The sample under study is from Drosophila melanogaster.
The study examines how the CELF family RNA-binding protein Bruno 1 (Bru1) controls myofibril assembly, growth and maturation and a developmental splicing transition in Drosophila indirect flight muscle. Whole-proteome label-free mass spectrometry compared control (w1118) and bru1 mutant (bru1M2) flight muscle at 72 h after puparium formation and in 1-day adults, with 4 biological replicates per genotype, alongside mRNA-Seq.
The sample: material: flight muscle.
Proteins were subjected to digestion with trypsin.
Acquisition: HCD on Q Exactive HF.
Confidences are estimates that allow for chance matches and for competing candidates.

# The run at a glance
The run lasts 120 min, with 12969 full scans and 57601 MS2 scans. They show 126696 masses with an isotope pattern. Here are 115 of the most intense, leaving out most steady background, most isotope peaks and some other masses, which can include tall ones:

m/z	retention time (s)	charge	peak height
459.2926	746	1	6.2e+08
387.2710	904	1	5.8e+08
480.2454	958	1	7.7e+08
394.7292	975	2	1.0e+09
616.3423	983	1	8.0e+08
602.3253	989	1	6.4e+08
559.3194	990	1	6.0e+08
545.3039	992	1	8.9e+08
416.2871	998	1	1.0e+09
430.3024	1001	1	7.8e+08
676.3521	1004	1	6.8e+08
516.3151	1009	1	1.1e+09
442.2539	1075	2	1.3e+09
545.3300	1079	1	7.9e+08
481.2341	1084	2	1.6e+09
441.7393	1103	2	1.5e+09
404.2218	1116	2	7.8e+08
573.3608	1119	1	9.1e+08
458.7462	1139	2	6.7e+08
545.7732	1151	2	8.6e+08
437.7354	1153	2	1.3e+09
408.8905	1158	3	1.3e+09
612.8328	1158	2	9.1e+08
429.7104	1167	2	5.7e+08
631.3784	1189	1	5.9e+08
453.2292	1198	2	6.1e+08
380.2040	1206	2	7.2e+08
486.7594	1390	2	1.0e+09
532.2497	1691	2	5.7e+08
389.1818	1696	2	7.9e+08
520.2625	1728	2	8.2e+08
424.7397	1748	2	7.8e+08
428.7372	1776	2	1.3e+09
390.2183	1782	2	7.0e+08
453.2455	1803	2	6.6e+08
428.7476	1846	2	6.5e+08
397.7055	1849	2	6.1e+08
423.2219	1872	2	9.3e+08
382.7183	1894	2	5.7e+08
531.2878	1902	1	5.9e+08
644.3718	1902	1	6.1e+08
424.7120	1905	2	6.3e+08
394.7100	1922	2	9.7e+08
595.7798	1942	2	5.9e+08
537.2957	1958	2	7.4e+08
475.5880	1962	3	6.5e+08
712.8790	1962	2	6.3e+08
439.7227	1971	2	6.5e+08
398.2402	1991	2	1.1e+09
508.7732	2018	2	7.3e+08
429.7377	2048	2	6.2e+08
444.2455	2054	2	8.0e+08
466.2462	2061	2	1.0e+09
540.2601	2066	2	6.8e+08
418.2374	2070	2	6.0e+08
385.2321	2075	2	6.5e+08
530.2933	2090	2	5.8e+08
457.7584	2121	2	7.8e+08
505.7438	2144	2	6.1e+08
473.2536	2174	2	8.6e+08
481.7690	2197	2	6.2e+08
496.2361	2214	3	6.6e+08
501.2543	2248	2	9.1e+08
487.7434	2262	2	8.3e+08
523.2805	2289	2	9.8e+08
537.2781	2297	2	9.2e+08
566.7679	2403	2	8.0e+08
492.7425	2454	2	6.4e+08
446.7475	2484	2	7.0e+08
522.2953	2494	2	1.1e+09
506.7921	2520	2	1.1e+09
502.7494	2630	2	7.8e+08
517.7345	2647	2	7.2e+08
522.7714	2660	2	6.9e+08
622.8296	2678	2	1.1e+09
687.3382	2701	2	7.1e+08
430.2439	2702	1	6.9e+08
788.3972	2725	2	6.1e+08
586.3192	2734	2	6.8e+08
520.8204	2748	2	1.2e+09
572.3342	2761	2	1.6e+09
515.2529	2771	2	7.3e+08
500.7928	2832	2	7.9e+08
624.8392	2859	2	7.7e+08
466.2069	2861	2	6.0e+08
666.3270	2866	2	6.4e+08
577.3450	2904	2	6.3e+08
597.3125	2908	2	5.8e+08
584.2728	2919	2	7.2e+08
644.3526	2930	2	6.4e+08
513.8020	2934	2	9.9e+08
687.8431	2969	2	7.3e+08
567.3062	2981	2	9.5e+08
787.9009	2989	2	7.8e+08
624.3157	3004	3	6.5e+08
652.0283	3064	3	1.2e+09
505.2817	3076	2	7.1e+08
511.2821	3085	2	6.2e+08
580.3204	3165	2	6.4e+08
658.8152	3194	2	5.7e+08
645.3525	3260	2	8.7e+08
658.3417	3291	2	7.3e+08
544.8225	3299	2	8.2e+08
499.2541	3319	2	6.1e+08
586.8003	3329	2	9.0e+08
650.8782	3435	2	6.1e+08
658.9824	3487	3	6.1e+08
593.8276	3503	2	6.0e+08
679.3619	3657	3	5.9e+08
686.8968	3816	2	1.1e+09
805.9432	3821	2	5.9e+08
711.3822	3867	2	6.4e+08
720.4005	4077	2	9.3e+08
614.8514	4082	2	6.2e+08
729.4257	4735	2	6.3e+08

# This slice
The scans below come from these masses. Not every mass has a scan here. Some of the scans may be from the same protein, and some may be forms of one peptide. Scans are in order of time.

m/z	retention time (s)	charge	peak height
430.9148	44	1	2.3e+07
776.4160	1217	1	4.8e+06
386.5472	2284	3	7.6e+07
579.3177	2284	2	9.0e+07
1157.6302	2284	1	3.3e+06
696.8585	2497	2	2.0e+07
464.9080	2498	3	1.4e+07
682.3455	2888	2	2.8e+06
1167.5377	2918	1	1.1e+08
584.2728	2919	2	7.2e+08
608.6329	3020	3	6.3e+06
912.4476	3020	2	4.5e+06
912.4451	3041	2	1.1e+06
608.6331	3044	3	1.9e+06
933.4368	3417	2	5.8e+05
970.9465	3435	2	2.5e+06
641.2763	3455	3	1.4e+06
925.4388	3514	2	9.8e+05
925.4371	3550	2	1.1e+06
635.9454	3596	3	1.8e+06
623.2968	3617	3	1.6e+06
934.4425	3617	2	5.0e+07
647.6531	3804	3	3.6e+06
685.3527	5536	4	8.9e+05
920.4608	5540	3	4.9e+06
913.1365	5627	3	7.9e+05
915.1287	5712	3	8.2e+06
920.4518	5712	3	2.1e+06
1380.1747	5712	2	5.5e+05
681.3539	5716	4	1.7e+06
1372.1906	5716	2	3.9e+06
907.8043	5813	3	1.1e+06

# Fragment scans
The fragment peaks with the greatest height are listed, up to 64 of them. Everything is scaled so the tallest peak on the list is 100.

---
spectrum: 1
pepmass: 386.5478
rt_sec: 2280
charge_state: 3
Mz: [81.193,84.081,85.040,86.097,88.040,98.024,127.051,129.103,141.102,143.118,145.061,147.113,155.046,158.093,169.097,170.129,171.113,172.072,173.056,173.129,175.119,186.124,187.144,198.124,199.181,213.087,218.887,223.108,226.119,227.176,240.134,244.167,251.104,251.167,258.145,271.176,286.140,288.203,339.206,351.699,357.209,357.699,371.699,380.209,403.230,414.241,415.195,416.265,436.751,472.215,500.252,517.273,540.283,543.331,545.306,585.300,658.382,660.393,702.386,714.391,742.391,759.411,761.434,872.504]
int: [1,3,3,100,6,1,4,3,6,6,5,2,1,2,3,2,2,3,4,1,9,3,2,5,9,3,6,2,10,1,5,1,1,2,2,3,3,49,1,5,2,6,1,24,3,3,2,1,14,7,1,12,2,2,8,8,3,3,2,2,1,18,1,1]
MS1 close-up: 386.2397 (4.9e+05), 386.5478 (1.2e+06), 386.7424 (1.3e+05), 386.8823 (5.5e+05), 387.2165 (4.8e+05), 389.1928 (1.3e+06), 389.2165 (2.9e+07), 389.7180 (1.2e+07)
Plausible peptides:
* DGIIGK(+57.02)NDLR (confidence 0.90)
Protein: Myosin regulatory light chain 2 (Mlc2, P18432)
Annotation: 86.097 (L/I immonium); 288.203 (y2); 380.209 (y6++); 759.411 (y6); 436.751 (y7++); 517.273 (y4); 199.181 (internal-II-CO); 175.119 (y1); 472.215 (internal-GK(+57.02)ND); 88.040 (a1); 143.118 (internal-GI-CO); 145.061 (a2); 351.699 (y5++); 173.056 (b2); 286.140 (b3); 403.230 (y3); 271.176 (y2-NH3); 702.386 (y5); 258.145 (a3); 171.113 (internal-GI); 158.093 (y1-NH3); 415.195 (internal-K(+57.02)ND); 227.176 (internal-II); 371.699 (y6-NH3++); 155.046 (b2-H2O); 742.391 (y6-NH3); 500.252 (y4-NH3)

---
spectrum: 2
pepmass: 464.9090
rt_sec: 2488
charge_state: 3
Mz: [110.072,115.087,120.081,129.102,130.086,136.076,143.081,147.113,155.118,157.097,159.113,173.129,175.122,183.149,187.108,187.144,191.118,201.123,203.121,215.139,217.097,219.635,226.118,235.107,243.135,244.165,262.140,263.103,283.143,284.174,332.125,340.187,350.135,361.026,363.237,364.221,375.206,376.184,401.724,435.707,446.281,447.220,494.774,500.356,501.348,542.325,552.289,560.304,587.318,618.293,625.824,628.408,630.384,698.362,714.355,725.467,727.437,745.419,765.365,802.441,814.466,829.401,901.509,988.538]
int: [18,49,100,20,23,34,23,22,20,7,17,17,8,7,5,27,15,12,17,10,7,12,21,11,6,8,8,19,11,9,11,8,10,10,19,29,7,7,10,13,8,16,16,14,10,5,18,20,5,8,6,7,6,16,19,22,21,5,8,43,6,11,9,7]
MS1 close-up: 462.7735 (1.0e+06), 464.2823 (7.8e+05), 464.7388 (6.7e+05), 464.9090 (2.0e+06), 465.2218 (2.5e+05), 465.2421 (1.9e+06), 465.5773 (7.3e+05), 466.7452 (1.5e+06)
Plausible peptides:
* AAFDSVGK(+57.02)IANDK (confidence 0.90)
Protein: Myosin regulatory light chain 2 (Mlc2, P18432)
Annotation: 120.081 (F immonium); 115.087 (a2); 802.441 (y7); 143.081 (b2); 130.086 (y1-NH3); 147.113 (y1); 560.304 (y5); 129.102 (y1-H2O); 552.289 (y10++); 494.774 (y9++); 447.220 (y4); 332.125 (internal-FDS-H2O); 401.724 (y7++); 350.135 (internal-FDS); 901.509 (y8); 262.140 (y2); 988.538 (y9); 376.184 (y3); 625.824 (y11++); 745.419 (y6)

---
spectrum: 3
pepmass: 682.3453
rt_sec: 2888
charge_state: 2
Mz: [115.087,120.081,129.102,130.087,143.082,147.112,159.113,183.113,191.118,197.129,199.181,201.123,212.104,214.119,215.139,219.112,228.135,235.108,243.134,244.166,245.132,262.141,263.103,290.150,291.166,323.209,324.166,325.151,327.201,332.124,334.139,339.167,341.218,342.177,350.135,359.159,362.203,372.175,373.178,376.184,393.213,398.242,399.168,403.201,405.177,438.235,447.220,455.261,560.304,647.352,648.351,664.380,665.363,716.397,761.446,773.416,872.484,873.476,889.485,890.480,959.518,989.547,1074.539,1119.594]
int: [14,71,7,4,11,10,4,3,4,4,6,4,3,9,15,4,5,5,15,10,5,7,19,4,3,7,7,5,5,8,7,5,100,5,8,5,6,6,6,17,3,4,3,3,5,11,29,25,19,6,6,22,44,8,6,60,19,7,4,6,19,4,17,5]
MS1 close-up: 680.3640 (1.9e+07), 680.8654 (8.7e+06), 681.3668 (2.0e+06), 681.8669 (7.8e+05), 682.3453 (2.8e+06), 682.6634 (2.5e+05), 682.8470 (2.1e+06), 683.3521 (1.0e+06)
Compared with scan 2, the neutral mass is about 29.03 Da lighter. The peaks in common include that scan's b2, y1, y2, y3, y4 and y5. Moved by the same mass: that scan's y6 to 716.397, y7 to 773.416, y8 to 872.484, y9 to 959.518.
Plausible peptides:
* AAFDSVGK(+27.99)IANDK (confidence 0.90)
Protein: Myosin regulatory light chain 2 (Mlc2, P18432)
Annotation: 341.218 (internal-K(+27.99)IA); 120.081 (F immonium); 773.416 (y7); 447.220 (y4); 455.261 (internal-K(+27.99)IAN); 872.484 (y8); 959.518 (y9); 263.103 (internal-FD); 560.304 (y5); 376.184 (y3); 1074.539 (y10); 115.087 (a2); 143.082 (b2); 147.112 (y1); 214.119 (internal-GK(+27.99)); 350.135 (internal-FDS); 716.397 (y6); 332.124 (internal-FDS-H2O); 262.141 (y2); 129.102 (y1-H2O); 334.139 (internal-AFD); 327.201 (internal-GK(+27.99)I); 235.108 (internal-FD-CO); 359.159 (y3-NH3); 405.177 (b4); 219.112 (internal-AF); 191.118 (internal-AF-CO); 398.242 (internal-GK(+27.99)IA); 130.087 (y1-NH3); 290.150 (b3)

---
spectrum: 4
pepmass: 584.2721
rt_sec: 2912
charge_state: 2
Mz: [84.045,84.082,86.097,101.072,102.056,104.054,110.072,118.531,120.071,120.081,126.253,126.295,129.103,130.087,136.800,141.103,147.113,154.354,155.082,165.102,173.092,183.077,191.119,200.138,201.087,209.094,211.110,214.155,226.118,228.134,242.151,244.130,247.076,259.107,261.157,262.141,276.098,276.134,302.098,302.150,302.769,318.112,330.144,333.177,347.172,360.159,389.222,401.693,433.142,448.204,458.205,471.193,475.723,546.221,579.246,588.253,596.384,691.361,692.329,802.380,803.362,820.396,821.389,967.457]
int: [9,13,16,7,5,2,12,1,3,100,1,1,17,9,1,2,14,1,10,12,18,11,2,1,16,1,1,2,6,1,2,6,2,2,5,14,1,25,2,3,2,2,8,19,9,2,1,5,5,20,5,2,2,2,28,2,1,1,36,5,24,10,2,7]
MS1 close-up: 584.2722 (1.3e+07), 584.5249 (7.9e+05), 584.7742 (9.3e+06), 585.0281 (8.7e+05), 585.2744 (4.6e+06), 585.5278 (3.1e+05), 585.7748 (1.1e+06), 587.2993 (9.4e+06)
Plausible peptides:
* EAFQLMDADK (confidence 0.99)
Protein: Myosin regulatory light chain 2 (Mlc2, P18432)
Annotation: 120.081 (F immonium); 692.329 (y6); 579.246 (y5); 276.134 (internal-FQ); 803.362 (y7-NH3); 448.204 (y4); 333.177 (y3); 173.092 (a2); 129.103 (y1-H2O); 201.087 (b2); 86.097 (L/I immonium); 262.141 (y2); 147.113 (y1); 84.082 (K-NH3 immonium); 183.077 (b2-H2O); 130.087 (y1-NH3); 84.045 (E-H2O immonium); 347.172 (internal-AFQ); 330.144 (b3-H2O); 967.457 (y8); 101.072 (Q immonium); 244.130 (y2-H2O); 401.693 (y7-H2O++); 802.380 (y7-H2O); 433.142 (internal-MDAD); 458.205 (b4-H2O); 102.056 (a1); 475.723 (y8-NH3++); 360.159 (internal-LMD); 318.112 (internal-MDA); 104.054 (M immonium); 242.151 (internal-QL); 214.155 (internal-QL-CO); 247.076 (internal-MD); 302.098 (internal-DAD); 389.222 (internal-FQL)

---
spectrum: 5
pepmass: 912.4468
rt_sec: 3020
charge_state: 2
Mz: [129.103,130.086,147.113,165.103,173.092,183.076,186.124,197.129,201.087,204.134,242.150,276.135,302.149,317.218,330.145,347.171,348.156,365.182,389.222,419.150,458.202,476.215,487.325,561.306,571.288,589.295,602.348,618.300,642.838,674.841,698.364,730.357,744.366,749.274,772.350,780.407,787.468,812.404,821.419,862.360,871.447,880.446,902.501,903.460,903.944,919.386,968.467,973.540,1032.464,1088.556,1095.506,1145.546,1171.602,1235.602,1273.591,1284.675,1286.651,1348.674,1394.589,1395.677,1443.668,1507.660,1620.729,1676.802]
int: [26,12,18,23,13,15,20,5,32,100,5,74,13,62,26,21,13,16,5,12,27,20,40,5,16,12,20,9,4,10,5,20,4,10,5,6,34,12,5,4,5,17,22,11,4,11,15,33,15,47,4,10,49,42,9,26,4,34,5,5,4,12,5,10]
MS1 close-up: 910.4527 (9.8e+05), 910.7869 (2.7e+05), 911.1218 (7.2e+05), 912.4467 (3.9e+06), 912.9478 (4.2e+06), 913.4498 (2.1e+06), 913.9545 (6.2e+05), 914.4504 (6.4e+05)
Compared with scan 4, the neutral mass is about 656.35 Da heavier. The peaks in common include that scan's b2 and y1. Shifted by that mass: scan 4's y5 to 1235.602 (y11 here), y6 to 1348.674 (y12 here).
Plausible peptides:
* EAFQLM(+15.99)DADK(+57.02)DGIIGK (confidence 0.90)
Protein: Myosin regulatory light chain 2 (Mlc2, P18432)
Annotation: 204.134 (y2); 276.135 (internal-FQ); 317.218 (y3); 1171.602 (y11-CH4SO); 1088.556 (y10); 1235.602 (y11); 487.325 (y5); 787.468 (y7); 1348.674 (y12); 973.540 (y9); 201.087 (b2); 458.202 (b4-H2O); 1284.675 (y12-CH4SO); 330.145 (b3-H2O); 129.103 (y1-H2O); 902.501 (y8); 347.171 (internal-AFQ); 186.124 (y2-H2O); 476.215 (b4); 602.348 (y6); 730.357 (y13-NH3++); 147.113 (y1); 880.446 (prec-CH4SO++); 571.288 (b5-H2O); 183.076 (b2-H2O); 348.156 (b3); 173.092 (a2); 812.404 (y14++); 589.295 (b5); 130.086 (y1-NH3); 1507.660 (b13); 674.841 (y12++); 618.300 (y11++); 780.407 (y14-CH4SO++); 242.150 (internal-QL); 561.306 (a5); 1394.589 (b12); 1443.668 (b13-CH4SO); 903.944 (prec-NH3++)

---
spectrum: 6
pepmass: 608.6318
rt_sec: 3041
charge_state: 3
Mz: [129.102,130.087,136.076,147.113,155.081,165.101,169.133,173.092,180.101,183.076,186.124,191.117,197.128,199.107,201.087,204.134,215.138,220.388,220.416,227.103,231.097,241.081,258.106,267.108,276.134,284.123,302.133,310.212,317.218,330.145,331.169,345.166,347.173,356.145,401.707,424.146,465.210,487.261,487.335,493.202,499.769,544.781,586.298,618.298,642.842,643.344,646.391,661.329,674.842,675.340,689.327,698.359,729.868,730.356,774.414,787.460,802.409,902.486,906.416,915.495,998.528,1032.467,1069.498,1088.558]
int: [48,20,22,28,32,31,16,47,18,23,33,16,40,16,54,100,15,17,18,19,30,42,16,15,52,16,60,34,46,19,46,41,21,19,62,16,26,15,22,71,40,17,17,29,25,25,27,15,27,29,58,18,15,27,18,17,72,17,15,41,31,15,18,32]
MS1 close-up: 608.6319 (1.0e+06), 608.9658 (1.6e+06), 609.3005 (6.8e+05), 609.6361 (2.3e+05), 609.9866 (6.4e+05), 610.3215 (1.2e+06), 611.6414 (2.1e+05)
The same neutral mass as scan 5, at another charge and at about the same time. Recurring here: scan 5's y1, y2, y3, y7, y8, y10, y11++ and y12++.
Plausible peptides:
* EAFQLM(+15.99)DADK(+57.02)DGIIGK (confidence 0.70)
Protein: Myosin regulatory light chain 2 (Mlc2, P18432), if the peptide is right
Annotation: 204.134 (y2); 201.087 (b2); 129.102 (y1-H2O); 173.092 (a2); 317.218 (y3); 186.124 (y2-H2O); 1088.558 (y10); 675.340 (y12++ 13C); 618.298 (y11++); 147.113 (y1); 674.842 (y12++); 730.356 (y13-NH3++); 643.344 (y12-CH4SO++ 13C); 642.842 (y12-CH4SO++); 183.076 (b2-H2O); 347.173 (internal-AFQ); 130.087 (y1-NH3); 330.145 (b3-H2O); 787.460 (y7); 586.298 (y11-CH4SO++); 902.486 (y8); 544.781 (y10++); 729.868 (y13-H2O++)

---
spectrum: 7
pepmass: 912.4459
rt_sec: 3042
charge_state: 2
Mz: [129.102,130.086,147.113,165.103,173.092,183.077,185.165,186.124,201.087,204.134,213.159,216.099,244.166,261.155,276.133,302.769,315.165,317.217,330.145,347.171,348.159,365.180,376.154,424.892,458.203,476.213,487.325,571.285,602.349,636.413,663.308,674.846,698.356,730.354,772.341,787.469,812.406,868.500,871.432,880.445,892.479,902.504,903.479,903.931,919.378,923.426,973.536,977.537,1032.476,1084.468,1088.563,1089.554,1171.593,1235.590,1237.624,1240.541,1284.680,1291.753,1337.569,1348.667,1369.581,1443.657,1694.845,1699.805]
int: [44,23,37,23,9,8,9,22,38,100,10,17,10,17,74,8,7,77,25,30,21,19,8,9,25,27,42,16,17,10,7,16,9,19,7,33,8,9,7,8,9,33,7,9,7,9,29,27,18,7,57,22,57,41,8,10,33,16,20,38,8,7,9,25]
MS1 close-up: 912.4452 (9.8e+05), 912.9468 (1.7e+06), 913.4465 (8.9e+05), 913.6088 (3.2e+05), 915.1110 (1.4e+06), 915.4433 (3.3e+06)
The same precursor as scan 5 and at about the same time. The peaks in common include that scan's y7, y8, y9, y10, y11, y12, y12++ and y14++.
Plausible peptides:
* EAFQLM(+15.99)DADK(+57.02)DGIIGK (confidence 0.90)
Protein: Myosin regulatory light chain 2 (Mlc2, P18432)
Annotation: 204.134 (y2); 317.217 (y3); 276.133 (internal-FQ); 1171.593 (y11-CH4SO); 1088.563 (y10); 129.102 (y1-H2O); 487.325 (y5); 1235.590 (y11); 1348.667 (y12); 201.087 (b2); 147.113 (y1); 787.469 (y7); 1284.680 (y12-CH4SO); 902.504 (y8); 347.171 (internal-AFQ); 973.536 (y9); 476.213 (b4); 458.203 (b4-H2O); 330.145 (b3-H2O); 130.086 (y1-NH3); 186.124 (y2-H2O); 348.159 (b3); 1337.569 (b11); 730.354 (y13-NH3++); 602.349 (y6); 571.285 (b5-H2O); 674.846 (y12++); 173.092 (a2); 1694.845 (y15); 903.931 (prec-NH3++); 812.406 (y14++); 880.445 (prec-CH4SO++); 376.154 (internal-LM(+15.99)D); 183.077 (b2-H2O)

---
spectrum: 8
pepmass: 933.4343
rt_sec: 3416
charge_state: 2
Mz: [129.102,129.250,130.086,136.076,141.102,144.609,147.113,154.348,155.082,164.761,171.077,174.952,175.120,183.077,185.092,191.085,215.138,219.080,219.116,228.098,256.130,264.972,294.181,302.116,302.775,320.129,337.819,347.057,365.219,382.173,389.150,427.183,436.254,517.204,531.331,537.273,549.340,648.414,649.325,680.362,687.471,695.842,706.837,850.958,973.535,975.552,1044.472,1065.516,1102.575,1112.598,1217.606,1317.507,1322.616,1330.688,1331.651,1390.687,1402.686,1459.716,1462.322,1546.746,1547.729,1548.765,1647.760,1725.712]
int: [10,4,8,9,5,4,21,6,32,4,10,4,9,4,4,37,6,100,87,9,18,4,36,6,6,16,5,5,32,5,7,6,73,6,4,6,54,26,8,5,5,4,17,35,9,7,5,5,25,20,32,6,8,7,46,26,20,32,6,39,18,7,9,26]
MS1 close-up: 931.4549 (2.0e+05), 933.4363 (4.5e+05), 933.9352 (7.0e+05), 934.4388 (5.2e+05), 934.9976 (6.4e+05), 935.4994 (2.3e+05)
Plausible peptides:
* M(+15.99)ATSGANDED(-18.01)EVVIAAFK (confidence 0.65)
* M(+15.99)ATSGANDEDE(-18.01)VVIAAFK (confidence 0.20)
Protein: Myosin regulatory light chain 2 (Mlc2, P18432)
Annotation for the first candidate: 219.080 (b2); 436.254 (y4); 549.340 (y5); 1331.651 (y12); 1546.746 (y15); 191.085 (a2); 294.181 (y2); 155.082 (b2-CH4SO); 365.219 (y3); 1217.606 (y11); 1459.716 (y14); 648.414 (y6); 1102.575 (y10); 147.113 (y1); 1402.686 (y13); 256.130 (b3-CH4SO); 320.129 (b3); 129.102 (y1-H2O); 973.535 (y9); 130.086 (y1-NH3); 389.150 (b4-H2O); 517.204 (b6-H2O); 302.116 (b3-H2O); 1317.507 (b13)

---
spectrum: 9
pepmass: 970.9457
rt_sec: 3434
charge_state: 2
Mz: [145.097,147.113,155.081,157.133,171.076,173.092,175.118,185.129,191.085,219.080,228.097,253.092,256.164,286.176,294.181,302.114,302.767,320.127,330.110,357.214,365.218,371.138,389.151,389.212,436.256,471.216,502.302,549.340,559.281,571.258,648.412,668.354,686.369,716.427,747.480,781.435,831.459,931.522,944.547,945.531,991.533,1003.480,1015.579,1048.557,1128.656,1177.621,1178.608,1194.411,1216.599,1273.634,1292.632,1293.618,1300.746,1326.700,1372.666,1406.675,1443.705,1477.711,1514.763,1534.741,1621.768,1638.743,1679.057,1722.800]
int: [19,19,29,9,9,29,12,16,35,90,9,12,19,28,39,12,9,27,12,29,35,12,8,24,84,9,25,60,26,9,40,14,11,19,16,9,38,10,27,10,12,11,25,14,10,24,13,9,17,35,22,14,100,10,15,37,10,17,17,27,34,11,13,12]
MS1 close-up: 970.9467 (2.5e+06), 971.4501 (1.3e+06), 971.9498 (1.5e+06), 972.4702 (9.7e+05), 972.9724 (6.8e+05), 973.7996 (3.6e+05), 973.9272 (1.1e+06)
Plausible peptides:
* M(+15.99)ATSGANDEDE(+57.02)VVIAAFK (confidence 0.35)
* M(+15.99)ATSGANDE(+57.02)DEVVIAAFK (confidence 0.30)
* M(+15.99)ATSGANDED(+57.02)EVVIAAFK (confidence 0.10)
Protein: Myosin regulatory light chain 2 (Mlc2, P18432), if the peptide is right
Annotation for the first candidate: 219.080 (b2); 436.256 (y4); 549.340 (y5); 648.412 (y6); 294.181 (y2); 1406.675 (y12); 365.218 (y3); 191.085 (a2); 1621.768 (y15); 155.081 (b2-CH4SO); 173.092 (internal-AT); 1534.741 (y14); 320.127 (b3); 1177.621 (y10); 1292.632 (y11); 145.097 (internal-AT-CO); 147.113 (y1); 256.164 (internal-IAA); 1477.711 (y13); 185.129 (internal-IA); 747.480 (y7); 1048.557 (y9); 302.114 (b3-H2O); 1722.800 (y16); 471.216 (b6-CH4SO); 157.133 (internal-IA-CO); 1194.411 (b11); 389.151 (b4-H2O)

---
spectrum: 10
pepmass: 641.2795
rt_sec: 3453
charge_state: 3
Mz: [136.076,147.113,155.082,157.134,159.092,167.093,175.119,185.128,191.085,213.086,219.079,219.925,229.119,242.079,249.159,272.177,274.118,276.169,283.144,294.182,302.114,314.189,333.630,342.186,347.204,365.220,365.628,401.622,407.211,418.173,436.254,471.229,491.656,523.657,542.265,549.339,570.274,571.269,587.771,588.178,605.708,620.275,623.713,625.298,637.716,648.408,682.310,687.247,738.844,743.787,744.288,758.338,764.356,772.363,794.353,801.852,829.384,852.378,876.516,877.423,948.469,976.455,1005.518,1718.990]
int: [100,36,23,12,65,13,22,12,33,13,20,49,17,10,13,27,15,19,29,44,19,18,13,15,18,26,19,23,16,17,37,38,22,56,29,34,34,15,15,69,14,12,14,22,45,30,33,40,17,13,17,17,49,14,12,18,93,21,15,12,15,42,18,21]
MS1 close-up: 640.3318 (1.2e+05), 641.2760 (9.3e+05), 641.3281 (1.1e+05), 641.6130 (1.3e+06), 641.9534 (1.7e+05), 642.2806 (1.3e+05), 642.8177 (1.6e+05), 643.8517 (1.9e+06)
Plausible peptides:
* M(+15.99)ATSGANDEDEVVIAAFK + a potassium ion in place of a proton (+37.956 Da) (site open) (confidence 0.90)
Protein: Myosin regulatory light chain 2 (Mlc2, P18432)
Annotation: 294.182 (y2); 436.254 (y4); 147.113 (y1); 549.339 (y5); 191.085 (a2); 648.408 (y6); 365.220 (y3); 155.082 (b2-CH4SO); 852.378 (y16++); 219.079 (b2); 302.114 (b3-H2O); 276.169 (y2-H2O); 801.852 (y15++); 758.338 (y14++); 876.516 (y8)

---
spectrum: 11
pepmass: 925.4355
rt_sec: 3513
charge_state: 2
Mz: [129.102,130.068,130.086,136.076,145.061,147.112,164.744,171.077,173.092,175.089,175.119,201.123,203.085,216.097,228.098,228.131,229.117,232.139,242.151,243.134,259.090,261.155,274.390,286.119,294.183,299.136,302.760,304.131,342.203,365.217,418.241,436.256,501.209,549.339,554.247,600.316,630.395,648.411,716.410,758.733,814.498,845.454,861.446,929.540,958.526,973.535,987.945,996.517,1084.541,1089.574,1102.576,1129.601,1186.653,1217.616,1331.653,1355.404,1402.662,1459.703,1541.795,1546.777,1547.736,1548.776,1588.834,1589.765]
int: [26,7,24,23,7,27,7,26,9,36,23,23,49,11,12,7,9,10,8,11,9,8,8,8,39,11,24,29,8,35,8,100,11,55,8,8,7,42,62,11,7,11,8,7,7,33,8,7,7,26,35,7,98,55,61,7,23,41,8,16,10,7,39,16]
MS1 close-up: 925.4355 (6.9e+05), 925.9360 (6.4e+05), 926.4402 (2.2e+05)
Relative to scan 10, this peptide measures about 71.96 Da lighter. Recurring here: that scan's y1, y2, y3, y4, y5 and y6.
Plausible peptides:
* MATSGANDED(-18.01)EVVIAAFK (confidence 0.70)
* MATSGANDEDE(-18.01)VVIAAFK (confidence 0.20)
Protein: Myosin regulatory light chain 2 (Mlc2, P18432)
Annotation for the first candidate: 436.256 (y4); 1331.653 (y12); 1217.616 (y11); 549.339 (y5); 203.085 (b2); 648.411 (y6); 1459.703 (y14); 294.183 (y2); 175.089 (a2); 1102.576 (y10); 365.217 (y3); 973.535 (y9); 304.131 (b3); 147.112 (y1); 129.102 (y1-H2O); 130.086 (y1-NH3); 1402.662 (y13); 201.123 (internal-EV-CO); 501.209 (b6-H2O); 216.097 (internal-SGA); 173.092 (internal-AT); 229.117 (internal-EV); 286.119 (b3-H2O); 145.061 (internal-SG)

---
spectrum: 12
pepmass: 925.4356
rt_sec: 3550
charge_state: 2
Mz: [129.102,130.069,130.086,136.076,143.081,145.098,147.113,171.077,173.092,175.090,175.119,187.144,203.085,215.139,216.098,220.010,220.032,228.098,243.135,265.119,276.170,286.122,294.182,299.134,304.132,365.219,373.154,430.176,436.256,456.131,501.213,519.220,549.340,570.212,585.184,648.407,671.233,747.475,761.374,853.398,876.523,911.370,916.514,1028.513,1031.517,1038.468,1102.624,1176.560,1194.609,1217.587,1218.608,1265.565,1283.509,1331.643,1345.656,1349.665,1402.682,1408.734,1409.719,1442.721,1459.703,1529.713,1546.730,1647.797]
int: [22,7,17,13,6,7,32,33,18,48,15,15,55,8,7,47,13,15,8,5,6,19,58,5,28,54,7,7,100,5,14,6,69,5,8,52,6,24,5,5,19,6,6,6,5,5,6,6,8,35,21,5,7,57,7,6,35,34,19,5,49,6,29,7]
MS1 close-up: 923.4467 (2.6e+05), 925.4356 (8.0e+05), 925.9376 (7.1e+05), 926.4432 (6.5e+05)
Plausible peptides:
* MATSGAND(-18.01)EDEVVIAAFK (confidence 0.40)
* MATSGANDED(-18.01)EVVIAAFK (confidence 0.40)
* MATSGANDE(-18.01)DEVVIAAFK (confidence 0.10)
Protein: Myosin regulatory light chain 2 (Mlc2, P18432)
Annotation for the first candidate: 436.256 (y4); 549.340 (y5); 294.182 (y2); 1331.643 (y12); 203.085 (b2); 365.219 (y3); 648.407 (y6); 1459.703 (y14); 175.090 (a2); 1402.682 (y13); 1217.587 (y11); 147.113 (y1); 1546.730 (y15); 304.132 (b3); 747.475 (y7); 129.102 (y1-H2O); 286.122 (b3-H2O); 876.523 (y8); 173.092 (internal-AT); 130.086 (y1-NH3); 501.213 (b6-H2O); 430.176 (b5-H2O); 373.154 (b4-H2O); 1647.797 (y16); 216.098 (internal-SGA); 145.098 (internal-AT-CO); 1283.509 (b13-H2O); 143.081 (internal-AA); 1529.713 (y15-NH3); 276.170 (y2-H2O); 519.220 (b6)

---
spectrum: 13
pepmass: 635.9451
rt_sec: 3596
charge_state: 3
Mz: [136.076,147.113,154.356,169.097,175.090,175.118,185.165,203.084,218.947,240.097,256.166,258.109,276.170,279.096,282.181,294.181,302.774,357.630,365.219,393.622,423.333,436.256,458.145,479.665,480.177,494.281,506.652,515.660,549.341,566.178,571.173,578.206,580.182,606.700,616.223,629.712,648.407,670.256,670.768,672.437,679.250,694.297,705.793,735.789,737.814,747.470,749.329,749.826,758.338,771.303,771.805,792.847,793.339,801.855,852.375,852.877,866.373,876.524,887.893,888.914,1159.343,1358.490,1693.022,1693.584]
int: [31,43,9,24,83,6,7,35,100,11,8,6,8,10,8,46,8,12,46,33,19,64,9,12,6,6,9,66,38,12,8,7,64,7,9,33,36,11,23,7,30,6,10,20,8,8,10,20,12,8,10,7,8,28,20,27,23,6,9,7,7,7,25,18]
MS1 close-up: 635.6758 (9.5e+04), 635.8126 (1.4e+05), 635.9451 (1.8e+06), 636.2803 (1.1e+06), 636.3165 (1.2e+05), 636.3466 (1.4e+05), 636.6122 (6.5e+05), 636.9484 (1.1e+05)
Against scan 10, the neutral mass is about 16.00 Da lighter. Recurring here: scan 10's y3, y4, y5, y6, y8, y14++, y15++ and y16++.
Plausible peptides:
* MATSGANDEDEVVIAAFK with a calcium ion in place of two protons (+37.947 Da) (unlocalised) (confidence 0.90)
Protein: Myosin regulatory light chain 2 (Mlc2, P18432)
Annotation: 175.090 (a2); 436.256 (y4); 294.181 (y2); 365.219 (y3); 147.113 (y1); 549.341 (y5); 648.407 (y6); 203.084 (b2); 801.855 (y15++); 852.877 (y16++ 13C); 852.375 (y16++); 749.826 (y14-NH3++); 758.338 (y14++); 749.329 (y14-H2O++); 887.893 (y17++); 276.170 (y2-H2O); 256.166 (internal-IAA); 747.470 (y7); 793.339 (y15-NH3++); 1159.343 (b11); 792.847 (y15-H2O++); 876.524 (y8); 694.297 (y12++)

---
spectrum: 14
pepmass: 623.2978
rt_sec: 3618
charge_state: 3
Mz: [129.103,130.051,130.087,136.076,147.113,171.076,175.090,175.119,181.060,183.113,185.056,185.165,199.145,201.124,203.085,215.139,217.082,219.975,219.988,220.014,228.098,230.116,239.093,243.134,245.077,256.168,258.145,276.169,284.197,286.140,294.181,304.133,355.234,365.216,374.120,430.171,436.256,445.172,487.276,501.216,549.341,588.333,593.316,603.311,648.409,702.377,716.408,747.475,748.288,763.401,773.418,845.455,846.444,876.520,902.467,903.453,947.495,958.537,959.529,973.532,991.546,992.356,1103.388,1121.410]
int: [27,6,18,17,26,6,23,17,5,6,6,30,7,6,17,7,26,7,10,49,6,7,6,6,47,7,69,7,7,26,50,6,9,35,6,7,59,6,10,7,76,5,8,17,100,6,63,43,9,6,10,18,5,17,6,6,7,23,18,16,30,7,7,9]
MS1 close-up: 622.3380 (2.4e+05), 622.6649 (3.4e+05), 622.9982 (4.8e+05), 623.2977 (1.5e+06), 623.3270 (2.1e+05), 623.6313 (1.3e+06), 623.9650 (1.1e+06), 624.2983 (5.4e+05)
Relative to scan 13, this peptide measures about 37.94 Da lighter. The peaks in common include that scan's y1, y2, y3, y4, y5, y6, y7 and y8. Moved by the same mass: scan 13's b11 to 1121.410.
Plausible peptides:
* MATSGANDEDEVVIAAFK (confidence 0.99)
Protein: Myosin regulatory light chain 2 (Mlc2, P18432)
Annotation: 648.409 (y6); 549.341 (y5); 436.256 (y4); 294.181 (y2); 245.077 (internal-DE); 747.475 (y7); 365.216 (y3); 991.546 (y9); 129.103 (y1-H2O); 217.082 (internal-DE-CO); 147.113 (y1); 175.090 (a2); 130.087 (y1-NH3); 876.520 (y8); 203.085 (b2); 973.532 (y9-H2O); 487.276 (y9-H2O++); 1121.410 (b11); 748.288 (b8); 355.234 (internal-VIAA); 501.216 (b6-H2O); 992.356 (b10); 430.171 (b5-H2O); 256.168 (internal-IAA); 284.197 (internal-VIA); 1103.388 (b11-H2O); 276.169 (y2-H2O); 199.145 (internal-VV); 183.113 (y3++); 304.133 (b3); 374.120 (internal-EDE)

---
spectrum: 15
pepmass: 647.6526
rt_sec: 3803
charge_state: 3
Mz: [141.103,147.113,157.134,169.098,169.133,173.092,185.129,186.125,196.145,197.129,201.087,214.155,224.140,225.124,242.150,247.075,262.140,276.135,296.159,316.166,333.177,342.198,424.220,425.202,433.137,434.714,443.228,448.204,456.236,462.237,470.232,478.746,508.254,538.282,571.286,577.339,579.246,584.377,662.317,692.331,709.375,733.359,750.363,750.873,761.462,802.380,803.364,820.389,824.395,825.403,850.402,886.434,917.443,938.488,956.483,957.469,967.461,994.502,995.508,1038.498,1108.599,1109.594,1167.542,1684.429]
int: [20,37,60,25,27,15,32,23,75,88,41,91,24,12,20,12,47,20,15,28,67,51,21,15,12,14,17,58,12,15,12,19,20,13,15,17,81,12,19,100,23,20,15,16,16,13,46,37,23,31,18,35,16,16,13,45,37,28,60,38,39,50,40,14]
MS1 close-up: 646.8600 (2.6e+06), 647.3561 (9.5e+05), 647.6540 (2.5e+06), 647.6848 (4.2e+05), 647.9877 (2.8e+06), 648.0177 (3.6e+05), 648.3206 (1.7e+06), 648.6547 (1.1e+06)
Against scan 4, this peptide measures about 773.41 Da heavier. Recurring here: scan 4's y1, y2, y3, y4, y5, y6 and y8.
Plausible peptides:
* QIAEFK(+57.02)EAFQLMDADK (confidence 0.75)
Protein: Myosin regulatory light chain 2 (Mlc2, P18432), if the peptide is right
Annotation: 692.331 (y6); 214.155 (a2); 579.246 (y5); 333.177 (y3); 157.134 (internal-IA-CO); 448.204 (y4); 262.140 (y2); 803.364 (y7-NH3); 957.469 (b8-NH3); 201.087 (internal-AE); 1167.542 (y10); 1038.498 (y9); 967.461 (y8); 147.113 (y1); 820.389 (y7); 886.434 (b7-NH3); 185.129 (internal-IA); 224.140 (b2-H2O); 424.220 (b4-H2O); 242.150 (b2); 276.135 (internal-FQ); 478.746 (b8-H2O++); 850.402 (y14++); 443.228 (b7-H2O++); 173.092 (internal-AE-CO); 571.286 (b5-H2O); 750.363 (y12++); 296.159 (b3-NH3); 425.202 (b4-NH3); 462.237 (internal-EFK(+57.02)); 802.380 (y7-H2O); 956.483 (b8-H2O); 225.124 (b2-NH3); 247.075 (internal-MD); 433.137 (internal-MDAD)

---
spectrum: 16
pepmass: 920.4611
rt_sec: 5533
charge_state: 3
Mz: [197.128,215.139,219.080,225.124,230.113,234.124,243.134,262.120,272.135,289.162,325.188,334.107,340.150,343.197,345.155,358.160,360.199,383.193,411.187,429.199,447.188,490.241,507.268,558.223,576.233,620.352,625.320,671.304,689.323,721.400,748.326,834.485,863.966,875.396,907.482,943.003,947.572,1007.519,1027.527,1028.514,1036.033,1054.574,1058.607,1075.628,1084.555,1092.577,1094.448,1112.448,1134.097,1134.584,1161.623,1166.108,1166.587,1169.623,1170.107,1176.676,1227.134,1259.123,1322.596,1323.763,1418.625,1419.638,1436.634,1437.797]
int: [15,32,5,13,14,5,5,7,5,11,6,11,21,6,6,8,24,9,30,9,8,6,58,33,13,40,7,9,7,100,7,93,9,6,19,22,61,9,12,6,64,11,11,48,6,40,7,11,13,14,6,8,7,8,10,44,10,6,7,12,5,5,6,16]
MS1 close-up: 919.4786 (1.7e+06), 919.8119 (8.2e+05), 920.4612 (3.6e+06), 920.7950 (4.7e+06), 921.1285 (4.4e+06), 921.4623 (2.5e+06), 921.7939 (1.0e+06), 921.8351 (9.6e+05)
Plausible peptides: none found

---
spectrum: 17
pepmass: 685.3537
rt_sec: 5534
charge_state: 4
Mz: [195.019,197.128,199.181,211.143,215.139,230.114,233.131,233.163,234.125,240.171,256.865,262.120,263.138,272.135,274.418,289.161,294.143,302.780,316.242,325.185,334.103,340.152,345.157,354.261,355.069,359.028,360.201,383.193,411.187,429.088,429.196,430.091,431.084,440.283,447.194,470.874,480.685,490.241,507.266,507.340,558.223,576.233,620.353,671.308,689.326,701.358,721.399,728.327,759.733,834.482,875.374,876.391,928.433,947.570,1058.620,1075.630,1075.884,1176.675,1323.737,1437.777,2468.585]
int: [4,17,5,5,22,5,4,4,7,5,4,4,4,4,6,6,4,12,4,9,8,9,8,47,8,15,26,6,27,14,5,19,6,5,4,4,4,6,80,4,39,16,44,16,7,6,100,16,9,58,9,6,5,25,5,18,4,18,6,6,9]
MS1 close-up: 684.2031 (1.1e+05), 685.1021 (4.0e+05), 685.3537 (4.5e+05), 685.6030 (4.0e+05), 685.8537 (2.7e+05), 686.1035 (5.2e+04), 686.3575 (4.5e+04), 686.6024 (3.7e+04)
Plausible peptides:
* ELDAM(+15.99)LGEASGPINFTQLLTLFANR isolated at M+1 (confidence 0.98)
Protein: Myosin regulatory light chain 2 (Mlc2, P18432)
Annotation: 721.399 (y6); 507.266 (y4); 834.482 (y7); 620.353 (y5); 558.223 (b5-H2O); 411.187 (b4-H2O); 360.201 (y3); 947.570 (y8); 215.139 (a2); 1075.630 (y9); 1176.675 (y10); 576.233 (b5); 671.308 (b6-H2O); 728.327 (b7-H2O); 875.374 (b8); 340.152 (b3-H2O); 325.185 (internal-PIN); 234.125 (internal-NF-CO); 689.326 (b6); 490.241 (y4-NH3); 1323.737 (y11); 701.358 (internal-PINFTQ); 1437.777 (y12); 289.161 (y2); 230.114 (internal-TQ); 211.143 (internal-PI); 429.196 (b4); 262.120 (internal-NF); 447.194 (internal-LDAM(+15.99)); 272.135 (y2-NH3)

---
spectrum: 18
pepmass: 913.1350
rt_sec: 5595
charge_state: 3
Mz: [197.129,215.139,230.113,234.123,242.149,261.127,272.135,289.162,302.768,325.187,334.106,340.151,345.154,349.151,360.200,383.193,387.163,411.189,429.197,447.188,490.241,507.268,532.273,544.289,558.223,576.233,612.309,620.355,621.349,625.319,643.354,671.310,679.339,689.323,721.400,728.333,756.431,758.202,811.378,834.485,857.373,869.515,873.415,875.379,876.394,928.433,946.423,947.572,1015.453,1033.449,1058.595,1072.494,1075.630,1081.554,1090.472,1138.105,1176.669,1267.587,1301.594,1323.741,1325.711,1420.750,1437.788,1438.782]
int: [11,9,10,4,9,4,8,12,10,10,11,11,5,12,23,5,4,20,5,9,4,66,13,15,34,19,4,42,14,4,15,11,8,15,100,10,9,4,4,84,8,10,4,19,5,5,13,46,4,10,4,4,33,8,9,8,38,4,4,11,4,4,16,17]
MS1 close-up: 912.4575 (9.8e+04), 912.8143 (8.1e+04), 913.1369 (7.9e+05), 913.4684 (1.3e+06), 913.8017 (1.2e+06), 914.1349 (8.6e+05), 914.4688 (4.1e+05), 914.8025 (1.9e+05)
Plausible peptides:
* ELDAM(+15.99)LGEASGPINFTQLLTLFANR (confidence 0.99)
Protein: Myosin regulatory light chain 2 (Mlc2, P18432)
Annotation: 721.400 (y6); 834.485 (y7); 507.268 (y4); 947.572 (y8); 620.355 (y5); 1176.669 (y10); 558.223 (b5-H2O); 1075.630 (y9); 360.200 (y3); 411.189 (b4-H2O); 875.379 (b8); 576.233 (b5); 1438.782 (y12 13C); 1437.788 (y12); 689.323 (b6); 946.423 (b9); 289.162 (y2); 1323.741 (y11); 671.310 (b6-H2O); 340.151 (b3-H2O); 334.106 (internal-DAM(+15.99)); 1033.449 (b10); 325.187 (internal-PIN); 728.333 (b7-H2O); 230.113 (internal-TQ); 1090.472 (b11); 215.139 (a2); 242.149 (internal-QL); 447.188 (internal-LDAM(+15.99)); 272.135 (y2-NH3); 857.373 (b8-H2O); 429.197 (b4); 1015.453 (b10-H2O); 625.319 (b6-CH4SO); 1420.750 (y12-NH3); 261.127 (internal-M(+15.99)L); 490.241 (y4-NH3); 1058.595 (y9-NH3)

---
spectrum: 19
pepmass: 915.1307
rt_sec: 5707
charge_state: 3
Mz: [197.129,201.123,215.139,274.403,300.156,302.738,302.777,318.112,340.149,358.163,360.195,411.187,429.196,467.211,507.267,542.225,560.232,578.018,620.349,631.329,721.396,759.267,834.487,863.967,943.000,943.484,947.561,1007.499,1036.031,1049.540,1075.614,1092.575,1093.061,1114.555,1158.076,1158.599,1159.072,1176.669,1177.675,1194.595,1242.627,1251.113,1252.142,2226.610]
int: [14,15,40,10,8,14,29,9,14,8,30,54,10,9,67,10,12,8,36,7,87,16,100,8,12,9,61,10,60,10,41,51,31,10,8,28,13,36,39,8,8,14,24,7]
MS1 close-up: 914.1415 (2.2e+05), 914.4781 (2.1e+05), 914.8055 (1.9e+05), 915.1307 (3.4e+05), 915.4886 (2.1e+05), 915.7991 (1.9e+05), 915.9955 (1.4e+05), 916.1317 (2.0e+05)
Plausible peptides: no peptide assigned

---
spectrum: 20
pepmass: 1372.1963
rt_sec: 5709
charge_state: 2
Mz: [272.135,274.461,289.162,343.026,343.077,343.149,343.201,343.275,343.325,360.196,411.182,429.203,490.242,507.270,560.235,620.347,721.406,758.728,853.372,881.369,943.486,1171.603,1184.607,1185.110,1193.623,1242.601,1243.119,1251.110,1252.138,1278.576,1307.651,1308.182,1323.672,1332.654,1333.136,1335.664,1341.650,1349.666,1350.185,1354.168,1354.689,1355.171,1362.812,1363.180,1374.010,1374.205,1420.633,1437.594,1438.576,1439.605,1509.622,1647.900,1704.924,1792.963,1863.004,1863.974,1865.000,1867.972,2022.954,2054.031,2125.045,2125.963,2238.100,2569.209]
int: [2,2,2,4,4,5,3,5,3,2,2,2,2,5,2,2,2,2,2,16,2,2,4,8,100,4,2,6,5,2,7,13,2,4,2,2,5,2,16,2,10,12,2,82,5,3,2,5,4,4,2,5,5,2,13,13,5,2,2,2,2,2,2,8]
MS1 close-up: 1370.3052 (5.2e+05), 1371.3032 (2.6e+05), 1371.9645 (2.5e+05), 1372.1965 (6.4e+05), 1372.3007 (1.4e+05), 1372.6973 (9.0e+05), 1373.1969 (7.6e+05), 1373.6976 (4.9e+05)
Compared with scan 18, the neutral mass is about 5.99 Da heavier. The peaks in common include scan 18's b4, y2, y3, y4, y5 and y6. Shifted by that mass: scan 18's b8 to 881.369.
Plausible peptides:
* ELDAMLGEASGPINFTQLLTLFANR plus a sodium ion in place of a proton (+21.982 Da), site not determined (confidence 0.90)
Protein: Myosin regulatory light chain 2 (Mlc2, P18432)
Annotation: 1193.623 (y22++); 1363.180 (prec-H2O++); 881.369 (b8); 1863.004 (y17); 1185.110 (y22-NH3++); 2569.209 (b24); 1307.651 (y24++); 1251.110 (y23++); 507.270 (y4); 1704.924 (y15); 1647.900 (y14); 1184.607 (y22-H2O++); 1242.601 (y23-NH3++); 289.162 (y2); 560.235 (b5); 272.135 (y2-NH3); 360.196 (y3); 2022.954 (b19); 490.242 (y4-NH3); 2054.031 (y19-NH3); 620.347 (y5); 1420.633 (b14); 721.406 (y6); 853.372 (a8); 429.203 (b4); 411.182 (b4-H2O)

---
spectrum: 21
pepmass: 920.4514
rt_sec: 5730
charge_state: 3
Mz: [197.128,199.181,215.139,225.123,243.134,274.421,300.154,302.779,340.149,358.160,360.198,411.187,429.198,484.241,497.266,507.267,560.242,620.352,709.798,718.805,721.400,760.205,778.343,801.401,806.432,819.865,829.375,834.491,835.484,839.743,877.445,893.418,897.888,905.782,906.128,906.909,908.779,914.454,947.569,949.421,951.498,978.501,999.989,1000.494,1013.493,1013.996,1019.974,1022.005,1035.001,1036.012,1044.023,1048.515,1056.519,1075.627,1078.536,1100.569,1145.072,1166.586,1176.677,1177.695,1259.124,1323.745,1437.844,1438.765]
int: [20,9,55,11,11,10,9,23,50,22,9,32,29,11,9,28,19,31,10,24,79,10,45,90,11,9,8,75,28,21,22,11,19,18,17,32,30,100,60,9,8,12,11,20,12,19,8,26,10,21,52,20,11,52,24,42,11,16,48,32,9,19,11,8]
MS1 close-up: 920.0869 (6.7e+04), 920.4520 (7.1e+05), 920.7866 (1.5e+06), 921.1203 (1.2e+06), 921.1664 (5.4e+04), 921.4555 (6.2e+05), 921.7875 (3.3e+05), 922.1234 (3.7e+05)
Compared with scan 20, this peptide measures about 15.95 Da heavier. The peaks in common include scan 20's b4, b5, y3, y4, y5 and y6.
Plausible peptides:
* ELDAMLGEASGPINFTQLLTLFANR and a calcium ion in place of two protons (+37.947 Da), position not fixed by the fragments (confidence 0.90)
Protein: Myosin regulatory light chain 2 (Mlc2, P18432)
Annotation: 914.454 (prec-H2O+++); 801.401 (y22+++); 721.400 (y6); 834.491 (y7); 947.569 (y8); 215.139 (a2); 1075.627 (y9); 1044.023 (y19++); 340.149 (b3-H2O); 1176.677 (y10); 1100.569 (y20++); 411.187 (b4-H2O); 620.352 (y5); 429.198 (b4); 507.267 (y4); 358.160 (b3); 839.743 (y23+++); 1323.745 (y11); 560.242 (b5); 225.123 (b2-H2O); 243.134 (b2); 1035.001 (y19-H2O++); 300.154 (internal-LDA); 360.198 (y3); 1259.124 (y23++)

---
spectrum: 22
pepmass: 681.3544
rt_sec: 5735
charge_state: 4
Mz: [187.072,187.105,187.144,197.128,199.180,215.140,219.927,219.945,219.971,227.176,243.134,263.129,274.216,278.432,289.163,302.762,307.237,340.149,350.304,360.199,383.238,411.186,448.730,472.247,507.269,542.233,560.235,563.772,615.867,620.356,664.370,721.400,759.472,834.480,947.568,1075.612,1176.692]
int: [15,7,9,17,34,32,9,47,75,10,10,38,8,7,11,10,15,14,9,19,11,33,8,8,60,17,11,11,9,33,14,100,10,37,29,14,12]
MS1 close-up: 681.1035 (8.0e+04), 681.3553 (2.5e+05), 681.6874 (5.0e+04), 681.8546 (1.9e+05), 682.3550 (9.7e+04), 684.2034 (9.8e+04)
Plausible peptides:
* ELDAMLGEASGPINFTQLLTLFANR isolated at M+1 (confidence 0.85)
Protein: Myosin regulatory light chain 2 (Mlc2, P18432)
Annotation: 721.400 (y6); 507.269 (y4); 834.480 (y7); 199.180 (internal-LL-CO); 411.186 (b4-H2O); 620.356 (y5); 215.140 (a2); 947.568 (y8); 360.199 (y3); 542.233 (b5-H2O); 187.072 (internal-DA); 1075.612 (y9); 340.149 (b3-H2O); 1176.692 (y10); 560.235 (b5); 289.163 (y2); 243.134 (b2); 227.176 (internal-LL)

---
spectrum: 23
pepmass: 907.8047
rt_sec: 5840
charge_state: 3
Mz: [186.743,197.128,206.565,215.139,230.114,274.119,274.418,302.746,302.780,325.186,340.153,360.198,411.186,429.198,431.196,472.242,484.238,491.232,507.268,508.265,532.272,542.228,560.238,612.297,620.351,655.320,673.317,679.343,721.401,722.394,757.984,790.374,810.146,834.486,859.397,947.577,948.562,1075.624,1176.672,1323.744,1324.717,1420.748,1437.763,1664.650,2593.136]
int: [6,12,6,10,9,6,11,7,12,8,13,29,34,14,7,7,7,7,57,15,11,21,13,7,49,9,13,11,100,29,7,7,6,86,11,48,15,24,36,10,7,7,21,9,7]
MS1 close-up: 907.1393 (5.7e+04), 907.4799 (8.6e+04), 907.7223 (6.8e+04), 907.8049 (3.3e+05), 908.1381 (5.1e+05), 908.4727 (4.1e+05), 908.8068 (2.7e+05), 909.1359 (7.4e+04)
Compared with scan 18, this peptide measures about 15.99 Da lighter. Shared peaks include scan 18's y4, y5, y6, y7, y8, y9, y10 and y11. Shifted by that mass: that scan's b5 to 560.238, b6 to 673.317, b8 to 859.397.
Plausible peptides:
* ELDAMLGEASGPINFTQLLTLFANR (confidence 0.99)
Protein: Myosin regulatory light chain 2 (Mlc2, P18432)
Annotation: 721.401 (y6); 834.486 (y7); 507.268 (y4); 620.351 (y5); 947.577 (y8); 1176.672 (y10); 411.186 (b4-H2O); 360.198 (y3); 1075.624 (y9); 542.228 (b5-H2O); 429.198 (b4); 340.153 (b3-H2O); 673.317 (b6); 560.238 (b5); 859.397 (b8); 215.139 (a2); 1323.744 (y11); 655.320 (b6-H2O); 230.114 (internal-TQ); 325.186 (internal-PIN); 1420.748 (y12-NH3); 431.196 (internal-LDAM)

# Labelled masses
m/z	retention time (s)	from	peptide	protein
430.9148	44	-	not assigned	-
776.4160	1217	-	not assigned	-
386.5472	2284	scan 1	DGIIGK(+57.02)NDLR	Mlc2
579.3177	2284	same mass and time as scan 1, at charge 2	DGIIGK(+57.02)NDLR	Mlc2
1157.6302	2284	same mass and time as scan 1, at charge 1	DGIIGK(+57.02)NDLR	Mlc2
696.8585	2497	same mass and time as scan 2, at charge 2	AAFDSVGK(+57.02)IANDK	Mlc2
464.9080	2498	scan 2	AAFDSVGK(+57.02)IANDK	Mlc2
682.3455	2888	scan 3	AAFDSVGK(+27.99)IANDK	Mlc2
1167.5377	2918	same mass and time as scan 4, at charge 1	EAFQLMDADK	Mlc2
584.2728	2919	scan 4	EAFQLMDADK	Mlc2
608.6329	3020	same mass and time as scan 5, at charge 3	EAFQLM(+15.99)DADK(+57.02)DGIIGK	Mlc2
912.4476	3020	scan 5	EAFQLM(+15.99)DADK(+57.02)DGIIGK	Mlc2
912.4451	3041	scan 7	EAFQLM(+15.99)DADK(+57.02)DGIIGK	Mlc2
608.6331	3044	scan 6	EAFQLM(+15.99)DADK(+57.02)DGIIGK (uncertain)	Mlc2, if the peptide is right
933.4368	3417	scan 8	M(+15.99)ATSGANDED(-18.01)EVVIAAFK (site uncertain)	Mlc2
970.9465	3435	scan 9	M(+15.99)ATSGANDEDE(+57.02)VVIAAFK (only a guess)	Mlc2, if the peptide is right
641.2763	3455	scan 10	M(+15.99)ATSGANDEDEVVIAAFK with a potassium ion in place of a proton (+37.956 Da) (unlocalised)	Mlc2
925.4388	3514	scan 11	MATSGANDED(-18.01)EVVIAAFK (site uncertain)	Mlc2
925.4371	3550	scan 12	MATSGAND(-18.01)EDEVVIAAFK (site uncertain)	Mlc2
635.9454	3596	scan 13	MATSGANDEDEVVIAAFK and a calcium ion in place of two protons (+37.947 Da), position not fixed by the fragments	Mlc2
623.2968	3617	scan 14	MATSGANDEDEVVIAAFK	Mlc2
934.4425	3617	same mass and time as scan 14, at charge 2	MATSGANDEDEVVIAAFK	Mlc2
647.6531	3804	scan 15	QIAEFK(+57.02)EAFQLMDADK (uncertain)	Mlc2, if the peptide is right
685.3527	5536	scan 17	ELDAM(+15.99)LGEASGPINFTQLLTLFANR isolated at M+1	Mlc2
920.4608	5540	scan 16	not assigned	-
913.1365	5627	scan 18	ELDAM(+15.99)LGEASGPINFTQLLTLFANR	Mlc2
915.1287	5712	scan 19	not assigned	-
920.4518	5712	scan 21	ELDAMLGEASGPINFTQLLTLFANR and a calcium ion in place of two protons (+37.947 Da), position not fixed by the fragments	Mlc2
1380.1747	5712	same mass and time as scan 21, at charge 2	ELDAMLGEASGPINFTQLLTLFANR + a calcium ion in place of two protons (+37.947 Da) (site open)	Mlc2
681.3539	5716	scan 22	ELDAMLGEASGPINFTQLLTLFANR isolated at M+1	Mlc2
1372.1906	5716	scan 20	ELDAMLGEASGPINFTQLLTLFANR with a sodium ion in place of a proton (+21.982 Da); the site is not settled	Mlc2
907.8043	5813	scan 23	ELDAMLGEASGPINFTQLLTLFANR	Mlc2

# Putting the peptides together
- Scans 1, 2, 3, 4, 5, 7, 8, 10, 11, 12, 13, 14, 17, 18, 20, 21, 22 and 23: 6 peptides of Myosin regulatory light chain 2 (Mlc2, P18432). These scans cover residues 82-157 of its 222 residues. Scans 6, 9 and 15 may belong here too.